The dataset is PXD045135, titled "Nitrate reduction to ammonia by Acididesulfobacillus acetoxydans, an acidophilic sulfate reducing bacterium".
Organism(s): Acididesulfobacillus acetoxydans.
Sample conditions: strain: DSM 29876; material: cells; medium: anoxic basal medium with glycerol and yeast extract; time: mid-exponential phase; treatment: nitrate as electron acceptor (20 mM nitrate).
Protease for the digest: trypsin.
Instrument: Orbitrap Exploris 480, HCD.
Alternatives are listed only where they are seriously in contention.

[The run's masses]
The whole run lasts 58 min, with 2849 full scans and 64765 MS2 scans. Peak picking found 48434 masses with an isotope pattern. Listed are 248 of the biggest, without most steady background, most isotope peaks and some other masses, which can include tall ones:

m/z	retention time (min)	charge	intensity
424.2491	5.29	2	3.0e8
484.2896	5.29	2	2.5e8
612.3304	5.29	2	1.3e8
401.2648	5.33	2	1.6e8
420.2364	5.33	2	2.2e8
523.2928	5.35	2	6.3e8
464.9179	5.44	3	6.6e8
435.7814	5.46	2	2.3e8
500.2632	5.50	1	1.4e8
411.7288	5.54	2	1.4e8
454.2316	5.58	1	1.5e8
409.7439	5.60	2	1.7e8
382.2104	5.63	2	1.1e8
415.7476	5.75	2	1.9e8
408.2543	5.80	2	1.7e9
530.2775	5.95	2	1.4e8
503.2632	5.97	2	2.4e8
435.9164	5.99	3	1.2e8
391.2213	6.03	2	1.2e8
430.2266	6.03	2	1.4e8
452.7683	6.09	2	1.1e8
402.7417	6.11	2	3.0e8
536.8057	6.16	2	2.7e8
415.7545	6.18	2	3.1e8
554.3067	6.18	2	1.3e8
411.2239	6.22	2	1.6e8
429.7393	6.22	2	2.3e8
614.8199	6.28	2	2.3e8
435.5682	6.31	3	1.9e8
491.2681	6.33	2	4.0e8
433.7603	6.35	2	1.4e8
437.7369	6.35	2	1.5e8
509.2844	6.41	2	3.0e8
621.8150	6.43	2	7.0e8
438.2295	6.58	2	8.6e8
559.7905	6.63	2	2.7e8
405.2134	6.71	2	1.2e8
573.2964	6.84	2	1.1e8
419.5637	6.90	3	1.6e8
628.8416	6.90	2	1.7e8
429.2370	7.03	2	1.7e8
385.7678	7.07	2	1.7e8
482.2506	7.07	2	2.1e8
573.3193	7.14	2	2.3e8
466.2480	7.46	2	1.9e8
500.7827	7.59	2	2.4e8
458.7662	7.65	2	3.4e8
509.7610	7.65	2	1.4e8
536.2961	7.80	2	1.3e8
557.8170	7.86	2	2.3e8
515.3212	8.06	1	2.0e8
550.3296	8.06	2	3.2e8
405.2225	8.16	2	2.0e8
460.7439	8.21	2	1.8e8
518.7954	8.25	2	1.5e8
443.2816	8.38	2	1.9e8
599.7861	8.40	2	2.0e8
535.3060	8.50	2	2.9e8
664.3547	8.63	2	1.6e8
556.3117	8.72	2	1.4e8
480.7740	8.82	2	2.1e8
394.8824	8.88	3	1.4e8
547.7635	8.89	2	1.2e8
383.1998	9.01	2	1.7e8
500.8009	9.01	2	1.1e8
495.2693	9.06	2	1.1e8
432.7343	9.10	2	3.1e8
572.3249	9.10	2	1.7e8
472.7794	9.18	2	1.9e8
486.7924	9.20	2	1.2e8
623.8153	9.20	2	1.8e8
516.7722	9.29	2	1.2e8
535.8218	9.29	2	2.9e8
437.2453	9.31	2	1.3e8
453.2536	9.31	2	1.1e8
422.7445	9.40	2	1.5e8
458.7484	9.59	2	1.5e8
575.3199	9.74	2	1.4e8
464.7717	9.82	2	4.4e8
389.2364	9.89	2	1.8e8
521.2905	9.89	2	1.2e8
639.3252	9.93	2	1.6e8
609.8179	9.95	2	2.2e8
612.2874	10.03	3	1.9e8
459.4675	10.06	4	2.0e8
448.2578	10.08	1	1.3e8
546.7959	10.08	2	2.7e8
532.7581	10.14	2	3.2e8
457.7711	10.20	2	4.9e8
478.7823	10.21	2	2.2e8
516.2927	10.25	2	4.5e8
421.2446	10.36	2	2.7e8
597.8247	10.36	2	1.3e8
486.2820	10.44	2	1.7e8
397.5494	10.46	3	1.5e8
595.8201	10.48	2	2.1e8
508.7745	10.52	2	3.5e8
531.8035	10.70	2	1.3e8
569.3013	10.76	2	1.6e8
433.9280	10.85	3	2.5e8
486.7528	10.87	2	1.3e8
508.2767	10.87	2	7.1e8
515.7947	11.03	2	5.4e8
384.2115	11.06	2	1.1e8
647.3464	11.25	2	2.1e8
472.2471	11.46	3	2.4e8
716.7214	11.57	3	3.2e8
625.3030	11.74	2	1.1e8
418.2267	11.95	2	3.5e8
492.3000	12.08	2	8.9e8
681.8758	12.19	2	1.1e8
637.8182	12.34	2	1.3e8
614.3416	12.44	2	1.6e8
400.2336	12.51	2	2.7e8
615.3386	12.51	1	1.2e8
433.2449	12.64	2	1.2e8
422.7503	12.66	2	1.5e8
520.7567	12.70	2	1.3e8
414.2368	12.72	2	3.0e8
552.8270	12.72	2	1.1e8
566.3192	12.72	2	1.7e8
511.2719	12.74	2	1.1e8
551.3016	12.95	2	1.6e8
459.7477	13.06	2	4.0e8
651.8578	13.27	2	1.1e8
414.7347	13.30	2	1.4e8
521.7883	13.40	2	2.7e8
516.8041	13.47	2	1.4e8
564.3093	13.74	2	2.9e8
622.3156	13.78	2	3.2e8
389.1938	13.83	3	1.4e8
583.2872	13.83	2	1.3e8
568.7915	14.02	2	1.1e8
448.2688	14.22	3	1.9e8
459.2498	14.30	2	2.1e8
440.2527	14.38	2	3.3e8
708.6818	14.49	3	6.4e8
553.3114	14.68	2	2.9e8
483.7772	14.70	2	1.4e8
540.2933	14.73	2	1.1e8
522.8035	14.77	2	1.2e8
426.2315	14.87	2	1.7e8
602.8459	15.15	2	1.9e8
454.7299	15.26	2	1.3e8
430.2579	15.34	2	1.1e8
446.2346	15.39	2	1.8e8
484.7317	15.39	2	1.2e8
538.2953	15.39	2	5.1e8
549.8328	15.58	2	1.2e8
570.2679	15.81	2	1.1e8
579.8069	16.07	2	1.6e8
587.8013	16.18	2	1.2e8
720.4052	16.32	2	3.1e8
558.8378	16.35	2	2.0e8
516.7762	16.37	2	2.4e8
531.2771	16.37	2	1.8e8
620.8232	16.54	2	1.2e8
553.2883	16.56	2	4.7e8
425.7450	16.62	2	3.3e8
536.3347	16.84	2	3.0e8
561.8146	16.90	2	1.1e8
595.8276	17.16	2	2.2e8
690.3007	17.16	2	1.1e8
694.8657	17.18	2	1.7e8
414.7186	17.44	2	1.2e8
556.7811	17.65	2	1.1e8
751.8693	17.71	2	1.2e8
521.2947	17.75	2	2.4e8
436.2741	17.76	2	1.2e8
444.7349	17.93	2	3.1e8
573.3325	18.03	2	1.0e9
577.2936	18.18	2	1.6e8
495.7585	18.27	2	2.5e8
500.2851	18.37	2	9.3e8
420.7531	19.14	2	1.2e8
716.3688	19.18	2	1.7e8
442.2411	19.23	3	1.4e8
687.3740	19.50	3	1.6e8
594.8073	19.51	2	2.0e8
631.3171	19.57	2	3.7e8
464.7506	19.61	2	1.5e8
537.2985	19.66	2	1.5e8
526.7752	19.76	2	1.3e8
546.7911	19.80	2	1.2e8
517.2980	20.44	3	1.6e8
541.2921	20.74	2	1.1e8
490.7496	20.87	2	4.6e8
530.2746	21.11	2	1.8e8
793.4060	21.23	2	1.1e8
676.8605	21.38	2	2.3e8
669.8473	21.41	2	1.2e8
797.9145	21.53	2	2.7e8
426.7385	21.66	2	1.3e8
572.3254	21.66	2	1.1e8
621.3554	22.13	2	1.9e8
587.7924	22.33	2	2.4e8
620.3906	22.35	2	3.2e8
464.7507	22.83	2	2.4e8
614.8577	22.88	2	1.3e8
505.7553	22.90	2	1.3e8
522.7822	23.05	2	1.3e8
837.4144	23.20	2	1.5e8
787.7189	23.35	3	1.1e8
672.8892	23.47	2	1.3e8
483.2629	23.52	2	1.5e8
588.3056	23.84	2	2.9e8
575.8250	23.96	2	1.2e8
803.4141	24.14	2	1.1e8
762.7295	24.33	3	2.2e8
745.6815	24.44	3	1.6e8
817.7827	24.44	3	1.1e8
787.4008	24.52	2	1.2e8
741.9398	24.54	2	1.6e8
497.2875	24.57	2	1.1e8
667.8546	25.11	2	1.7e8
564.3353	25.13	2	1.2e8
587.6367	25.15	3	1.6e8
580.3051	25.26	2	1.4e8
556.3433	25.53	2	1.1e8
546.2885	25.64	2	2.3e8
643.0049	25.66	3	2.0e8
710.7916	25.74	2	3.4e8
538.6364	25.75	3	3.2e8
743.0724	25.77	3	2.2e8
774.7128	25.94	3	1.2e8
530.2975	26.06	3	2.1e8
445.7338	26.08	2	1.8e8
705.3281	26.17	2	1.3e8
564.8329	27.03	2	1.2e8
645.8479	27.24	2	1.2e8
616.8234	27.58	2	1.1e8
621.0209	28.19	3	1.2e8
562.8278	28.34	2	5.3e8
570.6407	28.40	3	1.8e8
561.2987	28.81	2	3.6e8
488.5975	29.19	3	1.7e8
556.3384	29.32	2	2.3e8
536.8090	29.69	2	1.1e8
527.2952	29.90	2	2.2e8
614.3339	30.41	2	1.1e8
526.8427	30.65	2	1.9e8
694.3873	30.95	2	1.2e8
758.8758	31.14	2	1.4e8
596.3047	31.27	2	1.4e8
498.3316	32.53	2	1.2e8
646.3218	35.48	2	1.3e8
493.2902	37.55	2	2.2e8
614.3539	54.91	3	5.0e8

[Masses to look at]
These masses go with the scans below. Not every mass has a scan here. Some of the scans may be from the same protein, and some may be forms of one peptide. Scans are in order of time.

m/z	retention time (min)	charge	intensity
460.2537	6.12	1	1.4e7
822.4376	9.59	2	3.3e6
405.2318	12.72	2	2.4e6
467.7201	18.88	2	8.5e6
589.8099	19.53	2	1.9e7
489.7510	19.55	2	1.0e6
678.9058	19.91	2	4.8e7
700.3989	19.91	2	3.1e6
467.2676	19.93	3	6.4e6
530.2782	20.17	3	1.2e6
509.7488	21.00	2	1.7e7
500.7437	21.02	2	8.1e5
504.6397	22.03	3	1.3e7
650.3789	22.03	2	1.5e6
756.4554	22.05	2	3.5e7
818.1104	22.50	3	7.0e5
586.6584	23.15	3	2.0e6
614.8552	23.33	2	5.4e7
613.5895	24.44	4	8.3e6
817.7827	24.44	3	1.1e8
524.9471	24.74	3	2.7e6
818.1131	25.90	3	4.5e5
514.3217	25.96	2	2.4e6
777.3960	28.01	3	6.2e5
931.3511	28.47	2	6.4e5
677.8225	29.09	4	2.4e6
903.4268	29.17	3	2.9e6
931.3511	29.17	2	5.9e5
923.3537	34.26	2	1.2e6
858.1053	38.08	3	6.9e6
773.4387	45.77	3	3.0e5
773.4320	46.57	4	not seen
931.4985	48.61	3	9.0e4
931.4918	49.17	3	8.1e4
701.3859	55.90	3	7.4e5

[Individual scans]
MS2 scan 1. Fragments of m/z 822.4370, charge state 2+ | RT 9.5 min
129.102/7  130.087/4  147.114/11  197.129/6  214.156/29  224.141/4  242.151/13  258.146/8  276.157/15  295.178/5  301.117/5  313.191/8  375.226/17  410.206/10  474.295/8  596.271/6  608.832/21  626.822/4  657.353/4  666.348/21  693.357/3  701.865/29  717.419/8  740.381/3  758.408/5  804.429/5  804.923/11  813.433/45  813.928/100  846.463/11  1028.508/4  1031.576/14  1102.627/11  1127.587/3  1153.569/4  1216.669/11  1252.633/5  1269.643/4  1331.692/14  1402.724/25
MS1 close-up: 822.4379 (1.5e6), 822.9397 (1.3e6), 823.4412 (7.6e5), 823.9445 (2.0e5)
Possible sequences: {"QIAN(+0.98)NAGKEGSVVVEK": "99%"}
From: Chaperonin GroEL (groEL, A0A8S0XW11)
Marked peaks: y1-H2O = 129.102; y1-NH3 = 130.087; y1 = 147.114; a2 = 214.156; b2-H2O = 224.141; b2 = 242.151; y2-H2O = 258.146; y2 = 276.157; b3-H2O = 295.178; int. AN(+0.98)N = 301.117; b3 = 313.191; y3 = 375.226; b4-H2O = 410.206; y4 = 474.295; b6-NH3 = 596.271; y12++ = 608.832; b13-NH3++ = 626.822; y13++ = 666.348; y14-NH3++ = 693.357; y14++ = 701.865; y7 = 717.419; b15-H2O++ = 740.381; y15++ = 758.408; parent-H2O++ = 813.433; parent-NH3++ = 813.928; y8 = 846.463; y10 = 1031.576; y11 = 1102.627; b12-NH3 = 1153.569; y12 = 1216.669; b13-NH3 = 1252.633; b13 = 1269.643; y13 = 1331.692; y14 = 1402.724

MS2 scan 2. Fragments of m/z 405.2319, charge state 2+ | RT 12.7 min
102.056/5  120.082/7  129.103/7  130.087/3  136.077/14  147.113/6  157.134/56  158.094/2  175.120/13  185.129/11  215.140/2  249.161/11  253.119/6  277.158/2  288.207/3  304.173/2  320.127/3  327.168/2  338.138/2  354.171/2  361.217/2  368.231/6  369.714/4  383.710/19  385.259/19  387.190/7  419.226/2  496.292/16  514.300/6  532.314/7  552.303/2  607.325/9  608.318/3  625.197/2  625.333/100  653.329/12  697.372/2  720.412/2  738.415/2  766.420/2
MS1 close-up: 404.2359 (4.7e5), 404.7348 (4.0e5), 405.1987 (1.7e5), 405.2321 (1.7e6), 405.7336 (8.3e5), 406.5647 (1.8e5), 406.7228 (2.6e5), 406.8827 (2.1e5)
Possible sequences: {"ALE(-18.01)EPLR": "65%", "ALEE(-18.01)PLR": "20%"}
From: Chaperonin GroEL (groEL, A0A8S0XW11)
Marked peaks for the leading candidate: imm. E = 102.056; a2 = 157.134; y1-NH3 = 158.094; y1 = 175.120; b2 = 185.129; y2 = 288.207; int. E(-18.01)EP-H2O = 320.127; int. E(-18.01)EP = 338.138; y3-NH3 = 368.231; y6++ = 369.714; y3 = 385.259; y4-H2O = 496.292; y4 = 514.300; y5-H2O = 607.325; y5-NH3 = 608.318; y5 = 625.333; y6-H2O = 720.412; y6 = 738.415

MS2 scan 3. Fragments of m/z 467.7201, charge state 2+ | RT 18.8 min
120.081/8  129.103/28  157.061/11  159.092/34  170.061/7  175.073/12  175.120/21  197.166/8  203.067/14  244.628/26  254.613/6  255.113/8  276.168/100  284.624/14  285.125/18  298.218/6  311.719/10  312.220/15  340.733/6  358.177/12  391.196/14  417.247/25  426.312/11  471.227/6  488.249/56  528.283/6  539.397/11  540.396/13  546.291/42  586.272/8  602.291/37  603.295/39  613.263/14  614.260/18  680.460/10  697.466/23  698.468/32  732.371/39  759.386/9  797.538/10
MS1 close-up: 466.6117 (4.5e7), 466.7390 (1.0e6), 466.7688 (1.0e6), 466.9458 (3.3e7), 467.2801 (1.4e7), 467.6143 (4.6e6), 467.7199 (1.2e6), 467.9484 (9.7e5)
Possible sequences: {"SDWELER": "99%"}
From: Creatinase/Aminopeptidase P/Spt16, N-terminal (DEACI_0686, A0A8S0XV61)
Marked peaks: imm. W = 159.092; a2 = 175.073; y1 = 175.120; b2 = 203.067; y5-NH3++ = 358.177; y3 = 417.247; y4-H2O = 528.283; y4 = 546.291; b5-H2O = 613.263; y5 = 732.371
Likely interfering peptide: KILALTGVNPDTR, charge 3, m/z 466.61; its peaks: y2 = 276.168; y3 = 391.196; b4 = 426.312; y4 = 488.249; b5 = 539.397; y5 = 602.291; b7 = 697.466

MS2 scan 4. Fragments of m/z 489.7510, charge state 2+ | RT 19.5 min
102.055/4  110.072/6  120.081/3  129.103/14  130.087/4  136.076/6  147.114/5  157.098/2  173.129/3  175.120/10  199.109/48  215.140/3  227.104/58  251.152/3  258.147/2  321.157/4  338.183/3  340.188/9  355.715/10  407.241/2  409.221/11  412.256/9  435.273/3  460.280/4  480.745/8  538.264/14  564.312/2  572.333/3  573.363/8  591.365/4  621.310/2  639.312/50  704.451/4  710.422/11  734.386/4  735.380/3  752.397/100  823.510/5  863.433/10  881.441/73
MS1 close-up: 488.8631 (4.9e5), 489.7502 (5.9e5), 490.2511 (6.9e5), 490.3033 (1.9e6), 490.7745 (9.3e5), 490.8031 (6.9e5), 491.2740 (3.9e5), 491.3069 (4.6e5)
Possible sequences: {"PELTEAYR": "99%"}
From: Creatinase/Aminopeptidase P/Spt16, N-terminal (DEACI_0686, A0A8S0XV61)
Marked peaks: imm. E = 102.055; imm. Y = 136.076; y1 = 175.120; a2 = 199.109; int. LT = 215.140; b2 = 227.104; y2-NH3 = 321.157; y2 = 338.183; b3 = 340.188; y3 = 409.221; parent-H2O++ = 480.745; y4 = 538.264; y5 = 639.312; y6-H2O = 734.386; y6 = 752.397; y7-H2O = 863.433; y7 = 881.441

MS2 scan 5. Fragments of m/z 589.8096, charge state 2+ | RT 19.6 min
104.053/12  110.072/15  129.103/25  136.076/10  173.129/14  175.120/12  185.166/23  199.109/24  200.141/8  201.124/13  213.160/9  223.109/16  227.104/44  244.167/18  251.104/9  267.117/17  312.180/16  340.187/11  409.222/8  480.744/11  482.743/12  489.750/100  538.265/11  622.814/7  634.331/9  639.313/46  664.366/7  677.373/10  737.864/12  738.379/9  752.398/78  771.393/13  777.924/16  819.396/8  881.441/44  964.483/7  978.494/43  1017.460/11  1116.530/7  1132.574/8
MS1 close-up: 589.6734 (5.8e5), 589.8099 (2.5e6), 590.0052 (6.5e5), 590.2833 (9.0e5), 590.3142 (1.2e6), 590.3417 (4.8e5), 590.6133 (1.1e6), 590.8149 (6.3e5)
Relative to scan 4, the neutral mass is about 200.12 Da heavier. The two peak together, so the shorter may have broken off the longer in the ion source. Shared peaks include scan 4's y1, y3, y4, y5, y6 and y7.
Possible sequences: {"LSPELTEAYR": "99%"}
From: Creatinase/Aminopeptidase P/Spt16, N-terminal (DEACI_0686, A0A8S0XV61)
Marked peaks: imm. Y = 136.076; a2 = 173.129; y1 = 175.120; int. PE-CO = 199.109; b2 = 201.124; int. PE = 227.104; int. PEL = 340.187; y3 = 409.222; y8-H2O++ = 480.744; y8++ = 489.750; y4 = 538.265; y5 = 639.313; y6 = 752.398; y7 = 881.441; y8 = 978.494
Likely interfering peptide: MYTEKVMDHFTNPR, charge 3, m/z 590.28; its peaks: y5 = 634.331; y6 = 771.393; y8 = 1017.460; y9 = 1116.530

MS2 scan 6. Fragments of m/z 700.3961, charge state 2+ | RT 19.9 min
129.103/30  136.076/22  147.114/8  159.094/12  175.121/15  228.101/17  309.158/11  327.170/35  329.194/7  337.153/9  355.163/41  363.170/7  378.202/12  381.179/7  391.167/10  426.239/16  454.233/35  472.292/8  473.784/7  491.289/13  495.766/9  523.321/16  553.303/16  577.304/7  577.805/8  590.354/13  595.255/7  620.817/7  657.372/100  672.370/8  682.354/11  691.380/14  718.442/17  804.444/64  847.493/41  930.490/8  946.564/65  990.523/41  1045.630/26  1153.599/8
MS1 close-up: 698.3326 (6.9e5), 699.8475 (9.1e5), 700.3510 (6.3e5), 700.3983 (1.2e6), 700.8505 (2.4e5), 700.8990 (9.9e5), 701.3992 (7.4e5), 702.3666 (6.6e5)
Possible sequences: {"(-18.01)-EGSVVVEKVLSSGK": "70%"}
From: Chaperonin GroEL (groEL, A0A8S0XW11), if the peptide is right
Marked peaks: y1-H2O = 129.103; y1 = 147.114; a3 = 228.101; a4 = 327.170; b4-H2O = 337.153; b4 = 355.163; y4 = 378.202; a5 = 426.239; b5 = 454.233; y9++ = 473.784; y5 = 491.289; y10++ = 523.321; b6 = 553.303; y6 = 590.354; b7 = 682.354; y7 = 718.442; y8 = 847.493; y9 = 946.564; y10 = 1045.630

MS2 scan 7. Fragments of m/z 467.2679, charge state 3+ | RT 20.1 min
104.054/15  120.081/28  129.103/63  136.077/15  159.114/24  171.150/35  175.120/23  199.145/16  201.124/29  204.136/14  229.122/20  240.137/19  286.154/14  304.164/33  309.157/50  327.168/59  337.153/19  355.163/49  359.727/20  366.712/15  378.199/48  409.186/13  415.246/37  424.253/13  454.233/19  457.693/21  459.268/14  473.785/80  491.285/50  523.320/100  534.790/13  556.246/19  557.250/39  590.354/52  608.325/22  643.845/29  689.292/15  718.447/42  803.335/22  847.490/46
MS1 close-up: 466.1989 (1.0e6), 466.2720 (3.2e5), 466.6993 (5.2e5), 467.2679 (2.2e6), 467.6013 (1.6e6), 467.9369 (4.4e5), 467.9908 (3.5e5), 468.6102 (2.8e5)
Possible sequences: {"(-18.01)-EGSVVVEKVLSSGK": "70%"}
From: Chaperonin GroEL (groEL, A0A8S0XW11), if the peptide is right
Marked peaks: y1-H2O = 129.103; int. VV-CO = 171.150; int. VV = 199.145; int. LS = 201.124; y2 = 204.136; int. VE = 229.122; a4 = 327.168; b4-H2O = 337.153; b4 = 355.163; y7++ = 359.727; y4 = 378.199; y8-H2O++ = 415.246; y8++ = 424.253; b5 = 454.233; y9++ = 473.785; y5 = 491.285; y10++ = 523.320; y6 = 590.354; y7 = 718.447; y8 = 847.490

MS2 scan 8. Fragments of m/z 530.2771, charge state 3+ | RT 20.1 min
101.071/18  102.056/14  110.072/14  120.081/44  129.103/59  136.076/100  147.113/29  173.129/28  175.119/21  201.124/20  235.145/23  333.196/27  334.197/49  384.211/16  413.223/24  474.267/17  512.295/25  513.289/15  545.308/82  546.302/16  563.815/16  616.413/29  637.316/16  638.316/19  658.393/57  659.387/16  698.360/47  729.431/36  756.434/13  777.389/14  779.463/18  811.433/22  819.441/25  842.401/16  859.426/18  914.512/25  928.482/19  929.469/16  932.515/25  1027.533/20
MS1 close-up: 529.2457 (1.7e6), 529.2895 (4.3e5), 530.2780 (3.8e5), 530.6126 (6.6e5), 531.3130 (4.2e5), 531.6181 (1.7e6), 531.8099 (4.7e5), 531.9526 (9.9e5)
Possible sequences: {"GAM(+15.99)SLAQGGAALANNVK": "90%"}
From: Glycine zipper (DEACI_1044, A0A8S0WWR1)
Marked peaks: a2 = 101.071; y1-H2O = 129.103; y1 = 147.113; y4 = 474.267; y5 = 545.308; y6 = 658.393; y7 = 729.431; y10 = 914.512

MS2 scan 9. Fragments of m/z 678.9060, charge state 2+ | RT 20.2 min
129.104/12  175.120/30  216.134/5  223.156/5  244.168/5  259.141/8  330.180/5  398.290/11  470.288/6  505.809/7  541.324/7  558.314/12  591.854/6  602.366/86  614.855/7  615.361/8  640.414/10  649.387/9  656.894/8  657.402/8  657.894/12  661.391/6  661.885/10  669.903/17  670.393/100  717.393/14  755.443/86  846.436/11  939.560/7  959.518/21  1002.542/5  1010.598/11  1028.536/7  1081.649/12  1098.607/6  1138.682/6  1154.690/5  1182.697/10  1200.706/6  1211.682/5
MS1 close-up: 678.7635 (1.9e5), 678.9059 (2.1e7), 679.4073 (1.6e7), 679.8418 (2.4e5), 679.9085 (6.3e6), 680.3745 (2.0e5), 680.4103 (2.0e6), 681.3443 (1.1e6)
Possible sequences: {"KLRIEDALAATR": "99%"}
From: Chaperonin GroEL (groEL, A0A8S0XW11)
Marked peaks: y1 = 175.120; y2-NH3 = 259.141; y3-NH3 = 330.180; b3 = 398.290; b8++ = 470.288; b9++ = 505.809; b10++ = 541.324; y10++ = 558.314; b11++ = 591.854; y6 = 602.366; y11++ = 614.855; y11++ iso1 = 615.361; b5 = 640.414; parent-H2O++ = 669.903; parent-NH3++ = 670.393; y7 = 717.393; b6 = 755.443; y8 = 846.436; b8 = 939.560; y9 = 959.518; b9 = 1010.598; b10 = 1081.649; y10-NH3 = 1098.607; a11 = 1154.690; b11 = 1182.697; y11-NH3 = 1211.682

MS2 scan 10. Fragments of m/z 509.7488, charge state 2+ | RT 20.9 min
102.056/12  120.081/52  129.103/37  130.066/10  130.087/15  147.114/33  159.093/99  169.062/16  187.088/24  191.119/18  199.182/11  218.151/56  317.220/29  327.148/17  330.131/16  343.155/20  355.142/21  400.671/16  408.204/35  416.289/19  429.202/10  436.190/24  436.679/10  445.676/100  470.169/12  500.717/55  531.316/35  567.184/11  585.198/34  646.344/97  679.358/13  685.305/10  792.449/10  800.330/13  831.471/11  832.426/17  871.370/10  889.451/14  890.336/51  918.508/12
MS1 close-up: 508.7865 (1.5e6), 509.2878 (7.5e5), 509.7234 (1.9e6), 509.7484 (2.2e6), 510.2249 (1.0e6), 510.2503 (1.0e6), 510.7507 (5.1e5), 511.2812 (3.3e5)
Possible sequences: {"EGWDDVVAK": "99%"}
From: Glycine zipper (DEACI_1044, A0A8S0WWR1)
Marked peaks: a1 = 102.056; y1-H2O = 129.103; y1-NH3 = 130.087; y1 = 147.114; imm. W = 159.093; b2-H2O = 169.062; y2 = 218.151; y3 = 317.220; int. DDV = 330.131; b3-H2O = 355.142; y7-NH3++ = 408.204; y4 = 416.289; int. DDVV = 429.202; b4-H2O = 470.169; y5 = 531.316; b5-H2O = 585.198; y6 = 646.344; y7 = 832.426; y8 = 889.451

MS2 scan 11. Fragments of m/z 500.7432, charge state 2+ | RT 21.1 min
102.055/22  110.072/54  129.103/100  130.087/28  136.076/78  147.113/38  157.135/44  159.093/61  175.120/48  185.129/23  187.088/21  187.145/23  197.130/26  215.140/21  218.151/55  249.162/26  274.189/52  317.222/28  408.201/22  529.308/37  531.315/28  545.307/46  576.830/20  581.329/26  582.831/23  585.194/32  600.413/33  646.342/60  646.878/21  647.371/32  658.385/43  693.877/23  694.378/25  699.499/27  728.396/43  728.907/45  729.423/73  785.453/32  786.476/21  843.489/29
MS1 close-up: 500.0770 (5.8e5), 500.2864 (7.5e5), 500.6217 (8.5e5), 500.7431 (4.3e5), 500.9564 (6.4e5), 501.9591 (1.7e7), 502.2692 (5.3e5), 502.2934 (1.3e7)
Compared with scan 10, the neutral mass is about 18.01 Da lighter. The peaks in common include scan 10's y1, y2, y3, y5 and y6.
Possible sequences: {"(-18.01)-EGWDDVVAK": "70%"}
From: Glycine zipper (DEACI_1044, A0A8S0WWR1), if the peptide is right
Marked peaks: imm. E = 102.055; y1-H2O = 129.103; y1-NH3 = 130.087; y1 = 147.113; imm. W = 159.093; y2 = 218.151; y3 = 317.222; y7-NH3++ = 408.201; y5 = 531.315; b5 = 585.194; y6 = 646.342

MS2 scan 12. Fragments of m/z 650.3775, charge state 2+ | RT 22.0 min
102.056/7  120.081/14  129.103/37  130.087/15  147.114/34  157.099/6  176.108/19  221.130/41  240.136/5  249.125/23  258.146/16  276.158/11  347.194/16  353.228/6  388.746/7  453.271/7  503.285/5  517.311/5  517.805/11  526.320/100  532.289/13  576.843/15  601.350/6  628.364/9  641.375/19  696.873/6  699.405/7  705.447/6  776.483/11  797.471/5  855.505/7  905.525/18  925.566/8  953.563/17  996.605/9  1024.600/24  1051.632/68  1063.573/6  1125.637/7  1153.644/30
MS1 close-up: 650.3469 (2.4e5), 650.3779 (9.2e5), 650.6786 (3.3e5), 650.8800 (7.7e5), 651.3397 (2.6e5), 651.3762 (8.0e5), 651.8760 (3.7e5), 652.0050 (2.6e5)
Possible sequences: {"FTPVRPVGVAEK": "99%"}
From: 4Fe-4S ferredoxin-type, iron-sulphur binding domain protein (DEACI_1723, A0A8S0X0I1)
Marked peaks: imm. E = 102.056; imm. F = 120.081; y1-H2O = 129.103; y1-NH3 = 130.087; y1 = 147.114; int. VG = 157.099; a2 = 221.130; b2 = 249.125; y2-H2O = 258.146; y2 = 276.158; y3 = 347.194; y5 = 503.285; y10-H2O++ = 517.311; y10-NH3++ = 517.805; y10++ = 526.320; y11++ = 576.843; b5 = 601.350; parent-H2O++ = 641.375; y7 = 699.405; b7 = 797.471; y8 = 855.505; a9 = 925.566; b9 = 953.563; a10 = 996.605; b10 = 1024.600; y10 = 1051.632; b11 = 1153.644

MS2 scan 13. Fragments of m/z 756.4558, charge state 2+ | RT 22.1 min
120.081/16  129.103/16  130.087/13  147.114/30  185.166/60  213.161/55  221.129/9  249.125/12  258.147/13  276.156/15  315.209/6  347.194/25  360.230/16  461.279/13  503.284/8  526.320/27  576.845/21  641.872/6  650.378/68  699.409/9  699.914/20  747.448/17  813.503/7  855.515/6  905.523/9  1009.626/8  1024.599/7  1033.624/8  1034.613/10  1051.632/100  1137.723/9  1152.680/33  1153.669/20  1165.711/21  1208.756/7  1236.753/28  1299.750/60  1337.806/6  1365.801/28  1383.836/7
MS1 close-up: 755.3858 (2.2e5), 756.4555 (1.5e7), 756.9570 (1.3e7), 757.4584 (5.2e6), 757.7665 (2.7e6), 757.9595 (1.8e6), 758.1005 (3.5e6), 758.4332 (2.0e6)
Compared with scan 12, this peptide measures about 212.16 Da heavier. The two peak together, so the shorter may have broken off the longer in the ion source. The peaks in common include that scan's y2, y3, y5, y7, y8, y10, y10++ and y11++. Moved by the same mass: scan 12's b2 to 461.279 (b4 here), b5 to 813.503 (b7 here), b7 to 1009.626 (b9 here), b9 to 1165.711 (b11 here), b10 to 1236.753 (b12 here).
Possible sequences: {"LVFTPVRPVGVAEK": "99%"}
From: 4Fe-4S ferredoxin-type, iron-sulphur binding domain protein (DEACI_1723, A0A8S0X0I1)
Marked peaks: imm. F = 120.081; y1-H2O = 129.103; y1-NH3 = 130.087; y1 = 147.114; a2 = 185.166; b2 = 213.161; int. FT-CO = 221.129; int. FT = 249.125; y2-H2O = 258.147; y2 = 276.156; y3 = 347.194; b3 = 360.230; b4 = 461.279; y5 = 503.284; y10++ = 526.320; y11++ = 576.845; y12++ = 650.378; y7 = 699.409; y13++ = 699.914; parent-H2O++ = 747.448; b7 = 813.503; y8 = 855.515; b9 = 1009.626; y10-H2O = 1033.624; y10-NH3 = 1034.613; y10 = 1051.632; a11 = 1137.723; y11 = 1152.680; b11 = 1165.711; a12 = 1208.756; b12 = 1236.753; y12 = 1299.750; a13 = 1337.806; b13 = 1365.801

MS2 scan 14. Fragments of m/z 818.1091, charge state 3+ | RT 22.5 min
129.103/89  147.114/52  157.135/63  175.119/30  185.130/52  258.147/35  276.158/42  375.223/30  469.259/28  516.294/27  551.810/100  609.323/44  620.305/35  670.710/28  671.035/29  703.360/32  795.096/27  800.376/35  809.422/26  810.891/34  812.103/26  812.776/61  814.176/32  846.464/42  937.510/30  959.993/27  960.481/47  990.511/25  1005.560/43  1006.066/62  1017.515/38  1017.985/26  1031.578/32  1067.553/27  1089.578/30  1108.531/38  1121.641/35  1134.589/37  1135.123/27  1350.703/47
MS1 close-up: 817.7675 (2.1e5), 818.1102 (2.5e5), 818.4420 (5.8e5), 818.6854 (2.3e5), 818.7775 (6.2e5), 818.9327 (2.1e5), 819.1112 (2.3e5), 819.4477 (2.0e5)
Against scan 1, the neutral mass is about 808.45 Da heavier. The peaks in common include scan 1's y1, y2, y3, y8 and y10. Shifted by that mass: that scan's b3 to 1121.641 (b10 here).
Possible sequences: {"ALEEPLRQIANN(+0.98)AGKEGSVVVEK": "90%", "ALEEPLRQIAN(+0.98)NAGKEGSVVVEK": "10%"}
From: Chaperonin GroEL (groEL, A0A8S0XW11)
Marked peaks for the leading candidate: y1-H2O = 129.103; y1 = 147.114; a2 = 157.135; b2 = 185.130; y2-H2O = 258.147; y2 = 276.158; y3 = 375.223; b8++ = 469.259; y10++ = 516.294; y11++ = 551.810; y12++ = 609.323; parent-H2O+++ = 812.103; y8 = 846.464; b8 = 937.510; y19++ = 1005.560; y19++ iso1 = 1006.066; y10 = 1031.578; b10 = 1121.641; y21++ = 1134.589; b12 = 1350.703

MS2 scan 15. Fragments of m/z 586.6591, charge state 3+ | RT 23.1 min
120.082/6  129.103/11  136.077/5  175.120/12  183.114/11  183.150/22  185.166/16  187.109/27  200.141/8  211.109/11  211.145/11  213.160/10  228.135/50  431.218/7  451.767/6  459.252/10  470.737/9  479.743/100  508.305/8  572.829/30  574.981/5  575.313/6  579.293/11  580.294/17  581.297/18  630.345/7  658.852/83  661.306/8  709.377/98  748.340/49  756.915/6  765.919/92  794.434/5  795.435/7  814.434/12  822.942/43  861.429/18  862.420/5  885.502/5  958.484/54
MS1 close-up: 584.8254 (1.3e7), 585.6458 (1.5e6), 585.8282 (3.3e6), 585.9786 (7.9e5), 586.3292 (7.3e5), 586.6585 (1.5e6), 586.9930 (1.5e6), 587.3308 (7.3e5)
Possible sequences: {"LNLTGDELTGSNIVRR": "99%"}
From: Chaperonin GroEL (groEL, A0A8S0XW11)
Marked peaks: y1 = 175.120; int. IV-CO = 185.166; a2 = 200.141; b2-NH3 = 211.109; int. IV = 213.160; b2 = 228.135; y8++ = 451.767; y9++ = 508.305; y10++ = 572.829; y11++ = 630.345; y12++ = 658.852; y13++ = 709.377; y14-H2O++ = 756.915; y14++ = 765.919; y15-NH3++ = 814.434; y15++ = 822.942; y8-NH3 = 885.502

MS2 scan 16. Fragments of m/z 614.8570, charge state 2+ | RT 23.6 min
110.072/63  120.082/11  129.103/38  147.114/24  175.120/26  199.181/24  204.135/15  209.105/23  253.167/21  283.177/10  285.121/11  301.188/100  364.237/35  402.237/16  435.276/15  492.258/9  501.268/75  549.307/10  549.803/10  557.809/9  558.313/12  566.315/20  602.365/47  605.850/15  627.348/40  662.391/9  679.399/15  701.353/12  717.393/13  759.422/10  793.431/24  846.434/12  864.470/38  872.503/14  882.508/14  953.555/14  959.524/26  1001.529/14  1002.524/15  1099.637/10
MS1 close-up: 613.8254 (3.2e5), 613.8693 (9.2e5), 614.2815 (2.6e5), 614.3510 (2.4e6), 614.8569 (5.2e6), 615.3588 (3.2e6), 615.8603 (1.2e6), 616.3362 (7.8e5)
Relative to scan 9, this peptide measures about 128.10 Da lighter. Shared peaks include scan 9's y1, y6, y7, y8, y9 and y10++. Shifted by that mass: scan 9's b6 to 627.348 (b5 here), b9 to 882.508 (b8 here), b10 to 953.555 (b9 here).
Possible sequences: {"LRIEDALAATR": "99%"}
From: Chaperonin GroEL (groEL, A0A8S0XW11)
Marked peaks: y1 = 175.120; b2-NH3 = 253.167; y10-H2O++ = 549.307; y10-NH3++ = 549.803; y10++ = 558.313; y6 = 602.365; parent-H2O++ = 605.850; b5 = 627.348; y7 = 717.393; y8 = 846.434; b8 = 882.508; b9 = 953.555; y9 = 959.524
Likely interfering peptide: LLHAMIFTPGK, charge 2, m/z 614.35; its peaks: y1 = 147.114; y2 = 204.135; y3 = 301.188; b3 = 364.237; y4 = 402.237; b4 = 435.276; b5 = 566.315; y6 = 662.391; b6 = 679.399; y7 = 793.431; y8 = 864.470; y9 = 1001.529

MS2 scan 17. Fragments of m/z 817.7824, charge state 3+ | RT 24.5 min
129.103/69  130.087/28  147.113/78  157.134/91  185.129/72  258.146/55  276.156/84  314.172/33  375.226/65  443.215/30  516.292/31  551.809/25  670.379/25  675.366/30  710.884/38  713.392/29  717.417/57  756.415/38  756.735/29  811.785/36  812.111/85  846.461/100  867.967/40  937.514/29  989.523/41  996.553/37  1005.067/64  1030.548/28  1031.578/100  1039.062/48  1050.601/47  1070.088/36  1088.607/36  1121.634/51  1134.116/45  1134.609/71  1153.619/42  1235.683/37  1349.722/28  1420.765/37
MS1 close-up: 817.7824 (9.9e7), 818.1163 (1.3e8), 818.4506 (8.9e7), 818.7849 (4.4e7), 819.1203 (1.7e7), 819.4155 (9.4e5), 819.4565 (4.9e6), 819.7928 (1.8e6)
Relative to scan 14, the neutral mass is about 0.98 Da lighter. The peaks in common include that scan's b10, y1, y2, y3, y8, y10, y10++ and y11++. Moved by the same mass, divided by the ion's charge: scan 14's b12 to 1349.722, y19++ to 1005.067, y21++ to 1134.116.
Possible sequences: {"ALEEPLRQIANNAGKEGSVVVEK": "99%"}
From: Chaperonin GroEL (groEL, A0A8S0XW11)
Marked peaks: y1-H2O = 129.103; y1-NH3 = 130.087; y1 = 147.113; a2 = 157.134; b2 = 185.129; y2-H2O = 258.146; y2 = 276.156; b3 = 314.172; y3 = 375.226; b4 = 443.215; y10++ = 516.292; y11++ = 551.809; b12++ = 675.366; b13++ = 710.884; y20+++ = 713.392; y7 = 717.417; parent-H2O+++ = 811.785; parent-NH3+++ = 812.111; y8 = 846.461; b16++ = 867.967; b8 = 937.514; b19++ = 989.523; y19-NH3++ = 996.553; y19++ = 1005.067; b20-NH3++ = 1030.548; y10 = 1031.578; b20++ = 1039.062; b9 = 1050.601; b10 = 1121.634; y21++ = 1134.116; y21++ iso1 = 1134.609; b11 = 1235.683; b12 = 1349.722; b13 = 1420.765

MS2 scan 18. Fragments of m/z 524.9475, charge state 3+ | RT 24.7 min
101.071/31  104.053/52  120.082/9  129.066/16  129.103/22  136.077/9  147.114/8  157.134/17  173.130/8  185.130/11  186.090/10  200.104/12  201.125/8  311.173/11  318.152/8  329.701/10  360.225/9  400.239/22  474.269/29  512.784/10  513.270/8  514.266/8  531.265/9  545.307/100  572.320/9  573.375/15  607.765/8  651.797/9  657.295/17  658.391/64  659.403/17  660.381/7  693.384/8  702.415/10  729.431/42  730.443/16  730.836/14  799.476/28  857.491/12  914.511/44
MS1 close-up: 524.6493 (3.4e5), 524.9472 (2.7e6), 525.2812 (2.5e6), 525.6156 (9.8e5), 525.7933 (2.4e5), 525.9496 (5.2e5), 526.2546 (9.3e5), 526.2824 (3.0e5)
Compared with scan 8, the neutral mass is about 15.99 Da lighter. Recurring here: scan 8's y1, y4, y5, y6, y7 and y10.
Possible sequences: {"GAMSLAQGGAALANNVK": "99%"}
From: Glycine zipper (DEACI_1044, A0A8S0WWR1)
Marked peaks: a2 = 101.071; imm. M = 104.053; b2 = 129.066; y1-H2O = 129.103; y1 = 147.114; int. LA-CO = 157.134; int. SL-CO = 173.130; int. LA = 185.130; int. QG = 186.090; int. AQ = 200.104; int. SL = 201.125; y6++ = 329.701; y3 = 360.225; y4 = 474.269; b6 = 531.265; y5 = 545.307; y6 = 658.391; y7 = 729.431; y9 = 857.491; y10 = 914.511

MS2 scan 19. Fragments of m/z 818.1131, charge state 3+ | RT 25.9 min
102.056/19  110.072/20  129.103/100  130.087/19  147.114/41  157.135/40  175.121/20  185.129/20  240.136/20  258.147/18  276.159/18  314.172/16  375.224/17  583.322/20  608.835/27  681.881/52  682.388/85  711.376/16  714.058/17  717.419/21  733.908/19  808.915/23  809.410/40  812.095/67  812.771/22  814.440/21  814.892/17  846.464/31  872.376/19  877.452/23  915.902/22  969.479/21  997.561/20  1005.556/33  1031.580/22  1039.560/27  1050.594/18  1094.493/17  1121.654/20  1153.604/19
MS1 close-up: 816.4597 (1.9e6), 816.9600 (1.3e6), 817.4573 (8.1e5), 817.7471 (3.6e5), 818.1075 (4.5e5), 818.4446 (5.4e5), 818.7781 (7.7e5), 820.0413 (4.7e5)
Same precursor as scan 14, but 3 min later. A modification may sit on another residue here, which would move the fragments between the two sites. The peaks in common include scan 14's b2, b10, y1, y2, y3, y8, y10 and y19++.
Possible sequences: {"ALEEPLRQIAN(+0.98)NAGKEGSVVVEK": "90%", "ALEEPLRQIANN(+0.98)AGKEGSVVVEK": "5%"}
From: Chaperonin GroEL (groEL, A0A8S0XW11)
Marked peaks for the leading candidate: imm. E = 102.056; y1-H2O = 129.103; y1-NH3 = 130.087; y1 = 147.114; a2 = 157.135; b2 = 185.129; y2-H2O = 258.147; y2 = 276.159; b3 = 314.172; y3 = 375.224; y12++ = 608.835; b13++ = 711.376; y7 = 717.419; parent-H2O+++ = 812.095; y8 = 846.464; y19++ = 1005.556; y10 = 1031.580; b20++ = 1039.560; b9 = 1050.594; b10 = 1121.654; b22++ = 1153.604

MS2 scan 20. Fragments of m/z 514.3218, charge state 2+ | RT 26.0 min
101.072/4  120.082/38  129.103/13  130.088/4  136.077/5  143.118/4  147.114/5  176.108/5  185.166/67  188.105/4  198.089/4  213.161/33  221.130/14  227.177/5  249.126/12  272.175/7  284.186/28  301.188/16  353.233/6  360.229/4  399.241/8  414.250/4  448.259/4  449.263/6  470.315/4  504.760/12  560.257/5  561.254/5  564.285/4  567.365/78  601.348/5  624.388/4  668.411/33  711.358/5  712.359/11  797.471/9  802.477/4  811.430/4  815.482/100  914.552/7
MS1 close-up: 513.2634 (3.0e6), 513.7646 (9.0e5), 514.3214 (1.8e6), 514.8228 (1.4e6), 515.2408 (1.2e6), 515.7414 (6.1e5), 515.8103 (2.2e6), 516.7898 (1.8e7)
Against scan 13, this peptide measures about 484.27 Da lighter. Shared peaks include that scan's b2 and b3. Shifted by that mass, divided by the ion's charge: scan 13's y10 to 567.365 (y5 here), y10++ to 284.186 (y5++ here), y11 to 668.411 (y6 here), y12 to 815.482 (y7 here).
Possible sequences: {"LVFTPVRPV": "99%"}
From: 4Fe-4S ferredoxin-type, iron-sulphur binding domain protein (DEACI_1723, A0A8S0X0I1)
Marked peaks: imm. F = 120.082; a2 = 185.166; b2 = 213.161; int. FT-CO = 221.130; int. FT = 249.126; y5++ = 284.186; y3-H2O = 353.233; b3 = 360.229; y7-H2O++ = 399.241; y8-NH3++ = 449.263; y4 = 470.315; y5 = 567.365; y6 = 668.411; y7-H2O = 797.471; y7 = 815.482; y8 = 914.552

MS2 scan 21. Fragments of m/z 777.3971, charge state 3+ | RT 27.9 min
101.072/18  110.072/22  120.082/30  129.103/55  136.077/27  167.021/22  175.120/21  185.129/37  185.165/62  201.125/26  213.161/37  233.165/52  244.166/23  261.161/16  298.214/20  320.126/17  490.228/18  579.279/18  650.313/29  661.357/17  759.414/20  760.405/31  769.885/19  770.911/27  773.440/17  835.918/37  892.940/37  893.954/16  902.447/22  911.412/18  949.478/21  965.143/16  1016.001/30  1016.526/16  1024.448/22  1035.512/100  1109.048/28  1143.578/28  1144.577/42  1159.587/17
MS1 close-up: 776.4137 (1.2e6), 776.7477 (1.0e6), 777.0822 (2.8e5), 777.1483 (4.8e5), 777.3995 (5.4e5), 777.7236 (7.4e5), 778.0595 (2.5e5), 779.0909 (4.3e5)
Possible sequences: {"IFGDLNDPASEVSQAVNRQGGR": "90%"}
From: 4Fe-4S ferredoxin-type, iron-sulphur binding domain protein (DEACI_1723, A0A8S0X0I1)
Marked peaks: imm. Q = 101.072; imm. F = 120.082; y1 = 175.120; a2 = 233.165; b2 = 261.161; int. FGD = 320.126; y15-NH3++ = 769.885; y16++ = 835.918; y17++ = 892.940; y18++ = 949.478; y20++ = 1035.512; y21++ = 1109.048

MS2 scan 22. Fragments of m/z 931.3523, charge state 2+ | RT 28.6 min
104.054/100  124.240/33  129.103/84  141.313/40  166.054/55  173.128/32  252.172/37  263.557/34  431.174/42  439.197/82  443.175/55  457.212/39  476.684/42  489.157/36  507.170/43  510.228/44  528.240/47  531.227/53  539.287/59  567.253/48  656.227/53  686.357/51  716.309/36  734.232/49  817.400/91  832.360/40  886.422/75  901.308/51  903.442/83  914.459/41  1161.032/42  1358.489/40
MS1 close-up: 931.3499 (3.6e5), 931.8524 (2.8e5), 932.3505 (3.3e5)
Possible sequences: {"EAAGGAAGMGGMGGMGGMGGMM(+15.99)": "45%", "EAAGGAAGMGGMGGMGGM(+15.99)GGMM": "25%", "EAAGGAAGMGGMGGMGGMGGM(+15.99)M": "15%"}
From: Chaperonin GroEL (groEL, A0A8S0XW11)
Marked peaks for the leading candidate: imm. M = 104.054; y1 = 166.054; b6-H2O = 439.197; b6 = 457.212; b7-H2O = 510.228; b7 = 528.240; b8-H2O = 567.253; y7 = 656.227; b9 = 716.309; y10 = 901.308

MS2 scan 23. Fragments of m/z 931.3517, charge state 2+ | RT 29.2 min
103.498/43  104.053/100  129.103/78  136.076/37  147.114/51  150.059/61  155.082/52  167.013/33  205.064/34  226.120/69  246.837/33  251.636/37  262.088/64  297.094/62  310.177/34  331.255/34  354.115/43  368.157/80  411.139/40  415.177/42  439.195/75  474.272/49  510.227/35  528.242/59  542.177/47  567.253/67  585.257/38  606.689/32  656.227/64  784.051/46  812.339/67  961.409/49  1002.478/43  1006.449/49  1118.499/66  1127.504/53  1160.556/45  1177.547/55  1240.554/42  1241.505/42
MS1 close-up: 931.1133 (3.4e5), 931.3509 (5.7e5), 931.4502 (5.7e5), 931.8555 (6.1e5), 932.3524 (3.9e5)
Possible sequences: {"EAAGGAAGMGGMGGMGGMGGM(+15.99)M": "70%", "EAAGGAAGMGGMGGMGGMGGMM(+15.99)": "20%"}
From: Chaperonin GroEL (groEL, A0A8S0XW11)
Marked peaks for the leading candidate: imm. M = 104.053; y1 = 150.059; int. GM(+15.99) = 205.064; int. GGM(+15.99) = 262.088; y2 = 297.094; y3 = 354.115; b5-H2O = 368.157; y4 = 411.139; b6-H2O = 439.195; b7-H2O = 510.227; b7 = 528.242; y5 = 542.177; b8-H2O = 567.253; b8 = 585.257; y7 = 656.227; b11-H2O = 812.339

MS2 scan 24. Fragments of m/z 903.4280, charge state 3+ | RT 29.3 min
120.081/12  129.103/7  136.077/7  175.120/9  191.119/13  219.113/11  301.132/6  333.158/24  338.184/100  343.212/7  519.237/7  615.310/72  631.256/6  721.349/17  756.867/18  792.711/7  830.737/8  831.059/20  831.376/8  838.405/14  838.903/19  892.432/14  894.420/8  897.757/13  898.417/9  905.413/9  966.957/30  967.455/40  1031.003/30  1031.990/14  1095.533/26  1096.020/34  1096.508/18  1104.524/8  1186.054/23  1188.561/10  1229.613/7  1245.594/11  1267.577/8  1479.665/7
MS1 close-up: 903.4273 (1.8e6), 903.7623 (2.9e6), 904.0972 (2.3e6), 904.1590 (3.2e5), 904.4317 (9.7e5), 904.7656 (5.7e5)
Possible sequences: {"AFNWEKEQYAPDFPVGYGRDYR": "99%"}
From: 4Fe-4S ferredoxin-type, iron-sulphur binding domain protein (DEACI_1723, A0A8S0X0I1)
Marked peaks: imm. F = 120.081; imm. Y = 136.077; y1 = 175.120; a2 = 191.119; b2 = 219.113; int. NW = 301.132; b3 = 333.158; y2 = 338.184; b4 = 519.237; y10++ = 615.310; b5-NH3 = 631.256; y12++ = 721.349; y13++ = 756.867; y19+++ = 792.711; y14++ = 838.405; y14++ iso1 = 838.903; parent-NH3+++ = 897.757; b7 = 905.413; y16++ = 966.957; y16++ iso1 = 967.455; y17++ = 1031.003; y18++ = 1095.533; b20++ = 1186.054; y19++ = 1188.561; y10 = 1229.613; y20++ = 1245.594; b10 = 1267.577; b12 = 1479.665

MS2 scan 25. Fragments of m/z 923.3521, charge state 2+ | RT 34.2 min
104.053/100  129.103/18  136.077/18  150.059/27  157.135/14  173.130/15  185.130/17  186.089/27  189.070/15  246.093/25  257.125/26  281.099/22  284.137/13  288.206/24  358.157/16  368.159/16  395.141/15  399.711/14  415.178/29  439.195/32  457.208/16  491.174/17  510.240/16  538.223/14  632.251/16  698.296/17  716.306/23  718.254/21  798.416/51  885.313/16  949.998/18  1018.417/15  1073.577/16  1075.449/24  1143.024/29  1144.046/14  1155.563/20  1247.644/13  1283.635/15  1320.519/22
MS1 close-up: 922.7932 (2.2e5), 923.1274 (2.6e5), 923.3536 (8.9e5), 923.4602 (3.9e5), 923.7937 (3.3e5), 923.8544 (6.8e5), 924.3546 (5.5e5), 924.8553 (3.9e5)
Possible sequences: {"EAAGGAAGMGGMGGMGGMGGMM": "90%"}
From: Chaperonin GroEL (groEL, A0A8S0XW11)
Marked peaks: imm. M = 104.053; y1 = 150.059; int. AGG = 186.089; int. GM = 189.070; int. GMG = 246.093; int. AAGG = 257.125; y2 = 281.099; b5-H2O = 368.159; y4 = 395.141; b6-H2O = 439.195; b6 = 457.208; b7-H2O = 510.240; b9-H2O = 698.296; b9 = 716.306; y10 = 885.313; b13 = 1018.417; b14 = 1075.449; b17 = 1320.519

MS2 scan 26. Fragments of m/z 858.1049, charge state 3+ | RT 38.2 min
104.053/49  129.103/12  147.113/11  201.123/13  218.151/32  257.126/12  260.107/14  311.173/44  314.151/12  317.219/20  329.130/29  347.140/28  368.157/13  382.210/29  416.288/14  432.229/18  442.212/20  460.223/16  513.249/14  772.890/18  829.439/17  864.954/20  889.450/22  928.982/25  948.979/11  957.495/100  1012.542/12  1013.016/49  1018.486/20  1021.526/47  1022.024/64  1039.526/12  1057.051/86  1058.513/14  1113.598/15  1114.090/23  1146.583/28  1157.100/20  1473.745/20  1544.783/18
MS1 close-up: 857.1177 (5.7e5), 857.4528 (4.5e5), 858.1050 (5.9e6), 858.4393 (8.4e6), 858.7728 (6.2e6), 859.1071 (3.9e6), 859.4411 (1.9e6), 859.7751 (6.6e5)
Against scan 18, this peptide measures about 999.47 Da heavier. The peaks in common include scan 18's y1. Moved by the same mass, divided by the ion's charge: that scan's y4 to 1473.745 (y13 here), y5 to 1544.783 (y14 here), y6++ to 829.439 (y15++ here).
Possible sequences: {"GAMSLAQGGAALANNVKEGWDDVVAK": "99%"}
From: Glycine zipper (DEACI_1044, A0A8S0WWR1)
Marked peaks: imm. M = 104.053; y1-H2O = 129.103; y1 = 147.113; y2-NH3 = 201.123; y2 = 218.151; int. AQG = 257.126; b3 = 260.107; y3 = 317.219; b4-H2O = 329.130; b4 = 347.140; y4 = 416.288; a5 = 432.229; b5-H2O = 442.212; b5 = 460.223; b6-H2O = 513.249; y14++ = 772.890; y15++ = 829.439; y16++ = 864.954; y8 = 889.450; y18++ = 928.982; y19-NH3++ = 948.979; y19++ = 957.495; y20-NH3++ = 1013.016; y9 = 1018.486; y20++ = 1021.526; y20++ iso1 = 1022.024; y21++ = 1057.051; y10 = 1146.583; y23++ = 1157.100; y13 = 1473.745; y14 = 1544.783

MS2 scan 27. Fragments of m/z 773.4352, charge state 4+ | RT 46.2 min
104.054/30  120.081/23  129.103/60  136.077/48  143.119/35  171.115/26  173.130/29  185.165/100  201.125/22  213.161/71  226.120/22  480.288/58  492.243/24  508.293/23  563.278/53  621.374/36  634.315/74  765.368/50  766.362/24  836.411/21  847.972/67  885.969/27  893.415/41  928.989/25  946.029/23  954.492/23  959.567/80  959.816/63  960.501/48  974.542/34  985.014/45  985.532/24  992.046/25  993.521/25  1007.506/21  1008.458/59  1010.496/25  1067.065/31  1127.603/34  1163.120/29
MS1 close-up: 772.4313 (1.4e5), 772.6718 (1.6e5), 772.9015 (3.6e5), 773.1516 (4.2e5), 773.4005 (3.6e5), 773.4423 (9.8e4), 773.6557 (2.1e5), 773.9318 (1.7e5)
Possible sequences: {"AVKSDWELERLKEAAEIYPQLLVYAR": "60%"}
From: Creatinase/Aminopeptidase P/Spt16, N-terminal (DEACI_0686, A0A8S0XV61), if the peptide is right
Marked peaks: imm. Y = 136.077; a2 = 143.119; b2 = 171.115; y8++ = 480.288; y4 = 508.293; y5 = 621.374; y8 = 959.567; b17++ = 985.014
Likely interfering peptide: IVVAYDKTGKPITTHDLEVDGAMAAWMR, charge 4, m/z 772.90; its peaks: b2 = 213.161; y3 = 492.243; y4 = 563.278; y5 = 634.315; y8 = 893.415

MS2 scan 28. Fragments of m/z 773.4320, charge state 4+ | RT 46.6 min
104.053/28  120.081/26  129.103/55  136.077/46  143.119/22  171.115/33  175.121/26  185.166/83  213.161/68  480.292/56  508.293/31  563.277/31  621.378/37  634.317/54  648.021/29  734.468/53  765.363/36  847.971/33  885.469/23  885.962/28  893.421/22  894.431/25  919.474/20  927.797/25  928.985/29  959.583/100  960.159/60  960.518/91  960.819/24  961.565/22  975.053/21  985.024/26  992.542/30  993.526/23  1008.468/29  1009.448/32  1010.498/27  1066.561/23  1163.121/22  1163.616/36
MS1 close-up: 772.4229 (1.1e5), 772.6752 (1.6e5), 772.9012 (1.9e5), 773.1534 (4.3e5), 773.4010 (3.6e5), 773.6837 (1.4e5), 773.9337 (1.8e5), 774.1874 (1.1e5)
Possible sequences: {"AVKSDWELERLKEAAEIYPQLLVYAR": "90%"}
From: Creatinase/Aminopeptidase P/Spt16, N-terminal (DEACI_0686, A0A8S0XV61)
Marked peaks: imm. Y = 136.077; a2 = 143.119; b2 = 171.115; y1 = 175.121; y8++ = 480.292; y4 = 508.293; y5 = 621.378; y6 = 734.468; y8 = 959.583; b17++ = 985.024; b18++ = 1066.561

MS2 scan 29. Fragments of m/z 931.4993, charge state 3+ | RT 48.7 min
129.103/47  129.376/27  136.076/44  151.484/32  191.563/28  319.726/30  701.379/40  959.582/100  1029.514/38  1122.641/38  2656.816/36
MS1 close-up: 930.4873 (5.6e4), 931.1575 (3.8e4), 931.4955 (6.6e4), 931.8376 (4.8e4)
Possible sequences: {"SDWELERLKEAAEIYPQLLVYAR": "60%"}
From: Creatinase/Aminopeptidase P/Spt16, N-terminal (DEACI_0686, A0A8S0XV61), if the peptide is right
Marked peaks: imm. Y = 136.076; y8 = 959.582; b8 = 1029.514; y9 = 1122.641

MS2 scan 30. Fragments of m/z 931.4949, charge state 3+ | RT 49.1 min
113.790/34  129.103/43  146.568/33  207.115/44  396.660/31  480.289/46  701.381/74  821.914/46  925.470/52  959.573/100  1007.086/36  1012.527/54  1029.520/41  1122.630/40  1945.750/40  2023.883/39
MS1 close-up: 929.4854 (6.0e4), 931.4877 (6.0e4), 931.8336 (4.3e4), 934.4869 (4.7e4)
Possible sequences: {"SDWELERLKEAAEIYPQLLVYAR": "60%"}
From: Creatinase/Aminopeptidase P/Spt16, N-terminal (DEACI_0686, A0A8S0XV61), if the peptide is right
Marked peaks: y8++ = 480.289; y8 = 959.573; b8 = 1029.520; y9 = 1122.630

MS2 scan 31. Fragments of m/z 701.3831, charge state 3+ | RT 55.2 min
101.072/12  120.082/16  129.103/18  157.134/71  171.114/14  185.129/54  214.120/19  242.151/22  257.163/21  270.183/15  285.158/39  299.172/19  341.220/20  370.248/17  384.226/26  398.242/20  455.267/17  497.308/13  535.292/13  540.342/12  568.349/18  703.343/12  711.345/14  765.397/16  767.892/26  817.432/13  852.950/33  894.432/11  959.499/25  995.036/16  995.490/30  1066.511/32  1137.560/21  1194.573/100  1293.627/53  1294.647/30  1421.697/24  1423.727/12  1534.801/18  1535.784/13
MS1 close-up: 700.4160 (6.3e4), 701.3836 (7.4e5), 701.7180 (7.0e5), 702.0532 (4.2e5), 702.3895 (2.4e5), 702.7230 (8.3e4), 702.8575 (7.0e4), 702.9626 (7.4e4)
Possible sequences: {"LAGGVAVIQVGAATETEMKEK": "99%"}
From: Chaperonin GroEL (groEL, A0A8S0XW11)
Marked peaks: imm. Q = 101.072; y1-H2O = 129.103; a2 = 157.134; int. VA = 171.114; b2 = 185.129; int. GGV = 214.120; b3 = 242.151; int. VAV = 270.183; int. QVG = 285.158; b4 = 299.172; int. VIQ = 341.220; a5 = 370.248; b5 = 398.242; y4 = 535.292; b7 = 568.349; y13++ = 711.345; y6 = 765.397; y14++ = 767.892; y15++ = 817.432; y16++ = 852.950; y7 = 894.432; y19++ = 959.499; y20++ = 995.036; y8 = 995.490; y9 = 1066.511; y10 = 1137.560; y11 = 1194.573; y12 = 1293.627; y13 = 1421.697; y14 = 1534.801

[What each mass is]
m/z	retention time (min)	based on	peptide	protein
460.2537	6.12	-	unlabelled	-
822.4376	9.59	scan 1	QIAN(+0.98)NAGKEGSVVVEK	groEL
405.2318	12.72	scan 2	ALE(-18.01)EPLR (site uncertain)	groEL
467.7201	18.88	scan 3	SDWELER	Creatinase/Aminopeptidase P/Spt16, N-terminal (A0A8S0XV61)
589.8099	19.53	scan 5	LSPELTEAYR	Creatinase/Aminopeptidase P/Spt16, N-terminal (A0A8S0XV61)
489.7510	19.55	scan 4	PELTEAYR	Creatinase/Aminopeptidase P/Spt16, N-terminal (A0A8S0XV61)
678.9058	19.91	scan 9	KLRIEDALAATR	groEL
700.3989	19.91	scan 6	(-18.01)-EGSVVVEKVLSSGK (uncertain)	groEL, if the peptide is right
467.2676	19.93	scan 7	(-18.01)-EGSVVVEKVLSSGK (uncertain)	groEL, if the peptide is right
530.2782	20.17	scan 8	GAM(+15.99)SLAQGGAALANNVK	Glycine zipper (A0A8S0WWR1)
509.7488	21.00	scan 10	EGWDDVVAK	Glycine zipper (A0A8S0WWR1)
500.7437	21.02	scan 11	(-18.01)-EGWDDVVAK (uncertain)	Glycine zipper (A0A8S0WWR1), if the peptide is right
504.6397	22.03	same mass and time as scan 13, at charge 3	LVFTPVRPVGVAEK	4Fe-4S ferredoxin-type, iron-sulphur binding domain protein (A0A8S0X0I1)
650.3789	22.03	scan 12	FTPVRPVGVAEK	4Fe-4S ferredoxin-type, iron-sulphur binding domain protein (A0A8S0X0I1)
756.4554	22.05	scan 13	LVFTPVRPVGVAEK	4Fe-4S ferredoxin-type, iron-sulphur binding domain protein (A0A8S0X0I1)
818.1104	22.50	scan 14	ALEEPLRQIANN(+0.98)AGKEGSVVVEK (site uncertain)	groEL
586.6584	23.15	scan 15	LNLTGDELTGSNIVRR	groEL
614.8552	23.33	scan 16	LRIEDALAATR	groEL
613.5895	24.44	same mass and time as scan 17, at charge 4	ALEEPLRQIANNAGKEGSVVVEK	groEL
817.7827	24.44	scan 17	ALEEPLRQIANNAGKEGSVVVEK	groEL
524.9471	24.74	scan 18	GAMSLAQGGAALANNVK	Glycine zipper (A0A8S0WWR1)
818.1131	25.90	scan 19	ALEEPLRQIAN(+0.98)NAGKEGSVVVEK (site uncertain)	groEL
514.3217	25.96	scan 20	LVFTPVRPV	4Fe-4S ferredoxin-type, iron-sulphur binding domain protein (A0A8S0X0I1)
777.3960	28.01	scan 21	IFGDLNDPASEVSQAVNRQGGR	4Fe-4S ferredoxin-type, iron-sulphur binding domain protein (A0A8S0X0I1)
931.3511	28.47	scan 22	EAAGGAAGMGGMGGMGGMGGMM(+15.99) (site uncertain)	groEL
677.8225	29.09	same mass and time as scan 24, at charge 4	AFNWEKEQYAPDFPVGYGRDYR	4Fe-4S ferredoxin-type, iron-sulphur binding domain protein (A0A8S0X0I1)
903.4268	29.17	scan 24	AFNWEKEQYAPDFPVGYGRDYR	4Fe-4S ferredoxin-type, iron-sulphur binding domain protein (A0A8S0X0I1)
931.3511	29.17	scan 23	EAAGGAAGMGGMGGMGGMGGM(+15.99)M (site uncertain)	groEL
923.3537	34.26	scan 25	EAAGGAAGMGGMGGMGGMGGMM	groEL
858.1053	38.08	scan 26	GAMSLAQGGAALANNVKEGWDDVVAK	Glycine zipper (A0A8S0WWR1)
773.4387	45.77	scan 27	AVKSDWELERLKEAAEIYPQLLVYAR (uncertain)	Creatinase/Aminopeptidase P/Spt16, N-terminal (A0A8S0XV61), if the peptide is right
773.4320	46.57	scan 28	AVKSDWELERLKEAAEIYPQLLVYAR	Creatinase/Aminopeptidase P/Spt16, N-terminal (A0A8S0XV61)
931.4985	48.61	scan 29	SDWELERLKEAAEIYPQLLVYAR (uncertain)	Creatinase/Aminopeptidase P/Spt16, N-terminal (A0A8S0XV61), if the peptide is right
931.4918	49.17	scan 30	SDWELERLKEAAEIYPQLLVYAR (uncertain)	Creatinase/Aminopeptidase P/Spt16, N-terminal (A0A8S0XV61), if the peptide is right
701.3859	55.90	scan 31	LAGGVAVIQVGAATETEMKEK	groEL

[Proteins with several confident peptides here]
- Scans 1, 2, 9, 14, 15, 16, 17, 19, 22, 23, 25 and 31: 8 peptides of Chaperonin GroEL (groEL, A0A8S0XW11). These scans cover residues 370-402, 427-465 and 525-546 of its 546 residues. Scans 6 and 7 may belong here too.
- Scans 3, 4, 5 and 28: 4 peptides of Creatinase/Aminopeptidase P/Spt16, N-terminal (DEACI_0686, A0A8S0XV61). These scans cover residues 134-159 and 266-275 of its 411 residues. Scans 27, 29 and 30 may belong here too.
- Scans 8, 10, 18 and 26: 3 peptides of Glycine zipper (DEACI_1044, A0A8S0WWR1). These scans cover residues 44-69 of its 136 residues. Scan 11 may belong here too.
- Scans 12, 13, 20, 21 and 24: 5 peptides of 4Fe-4S ferredoxin-type, iron-sulphur binding domain protein (DEACI_1723, A0A8S0X0I1). These scans cover residues 127-148, 153-166 and 192-213 of its 238 residues.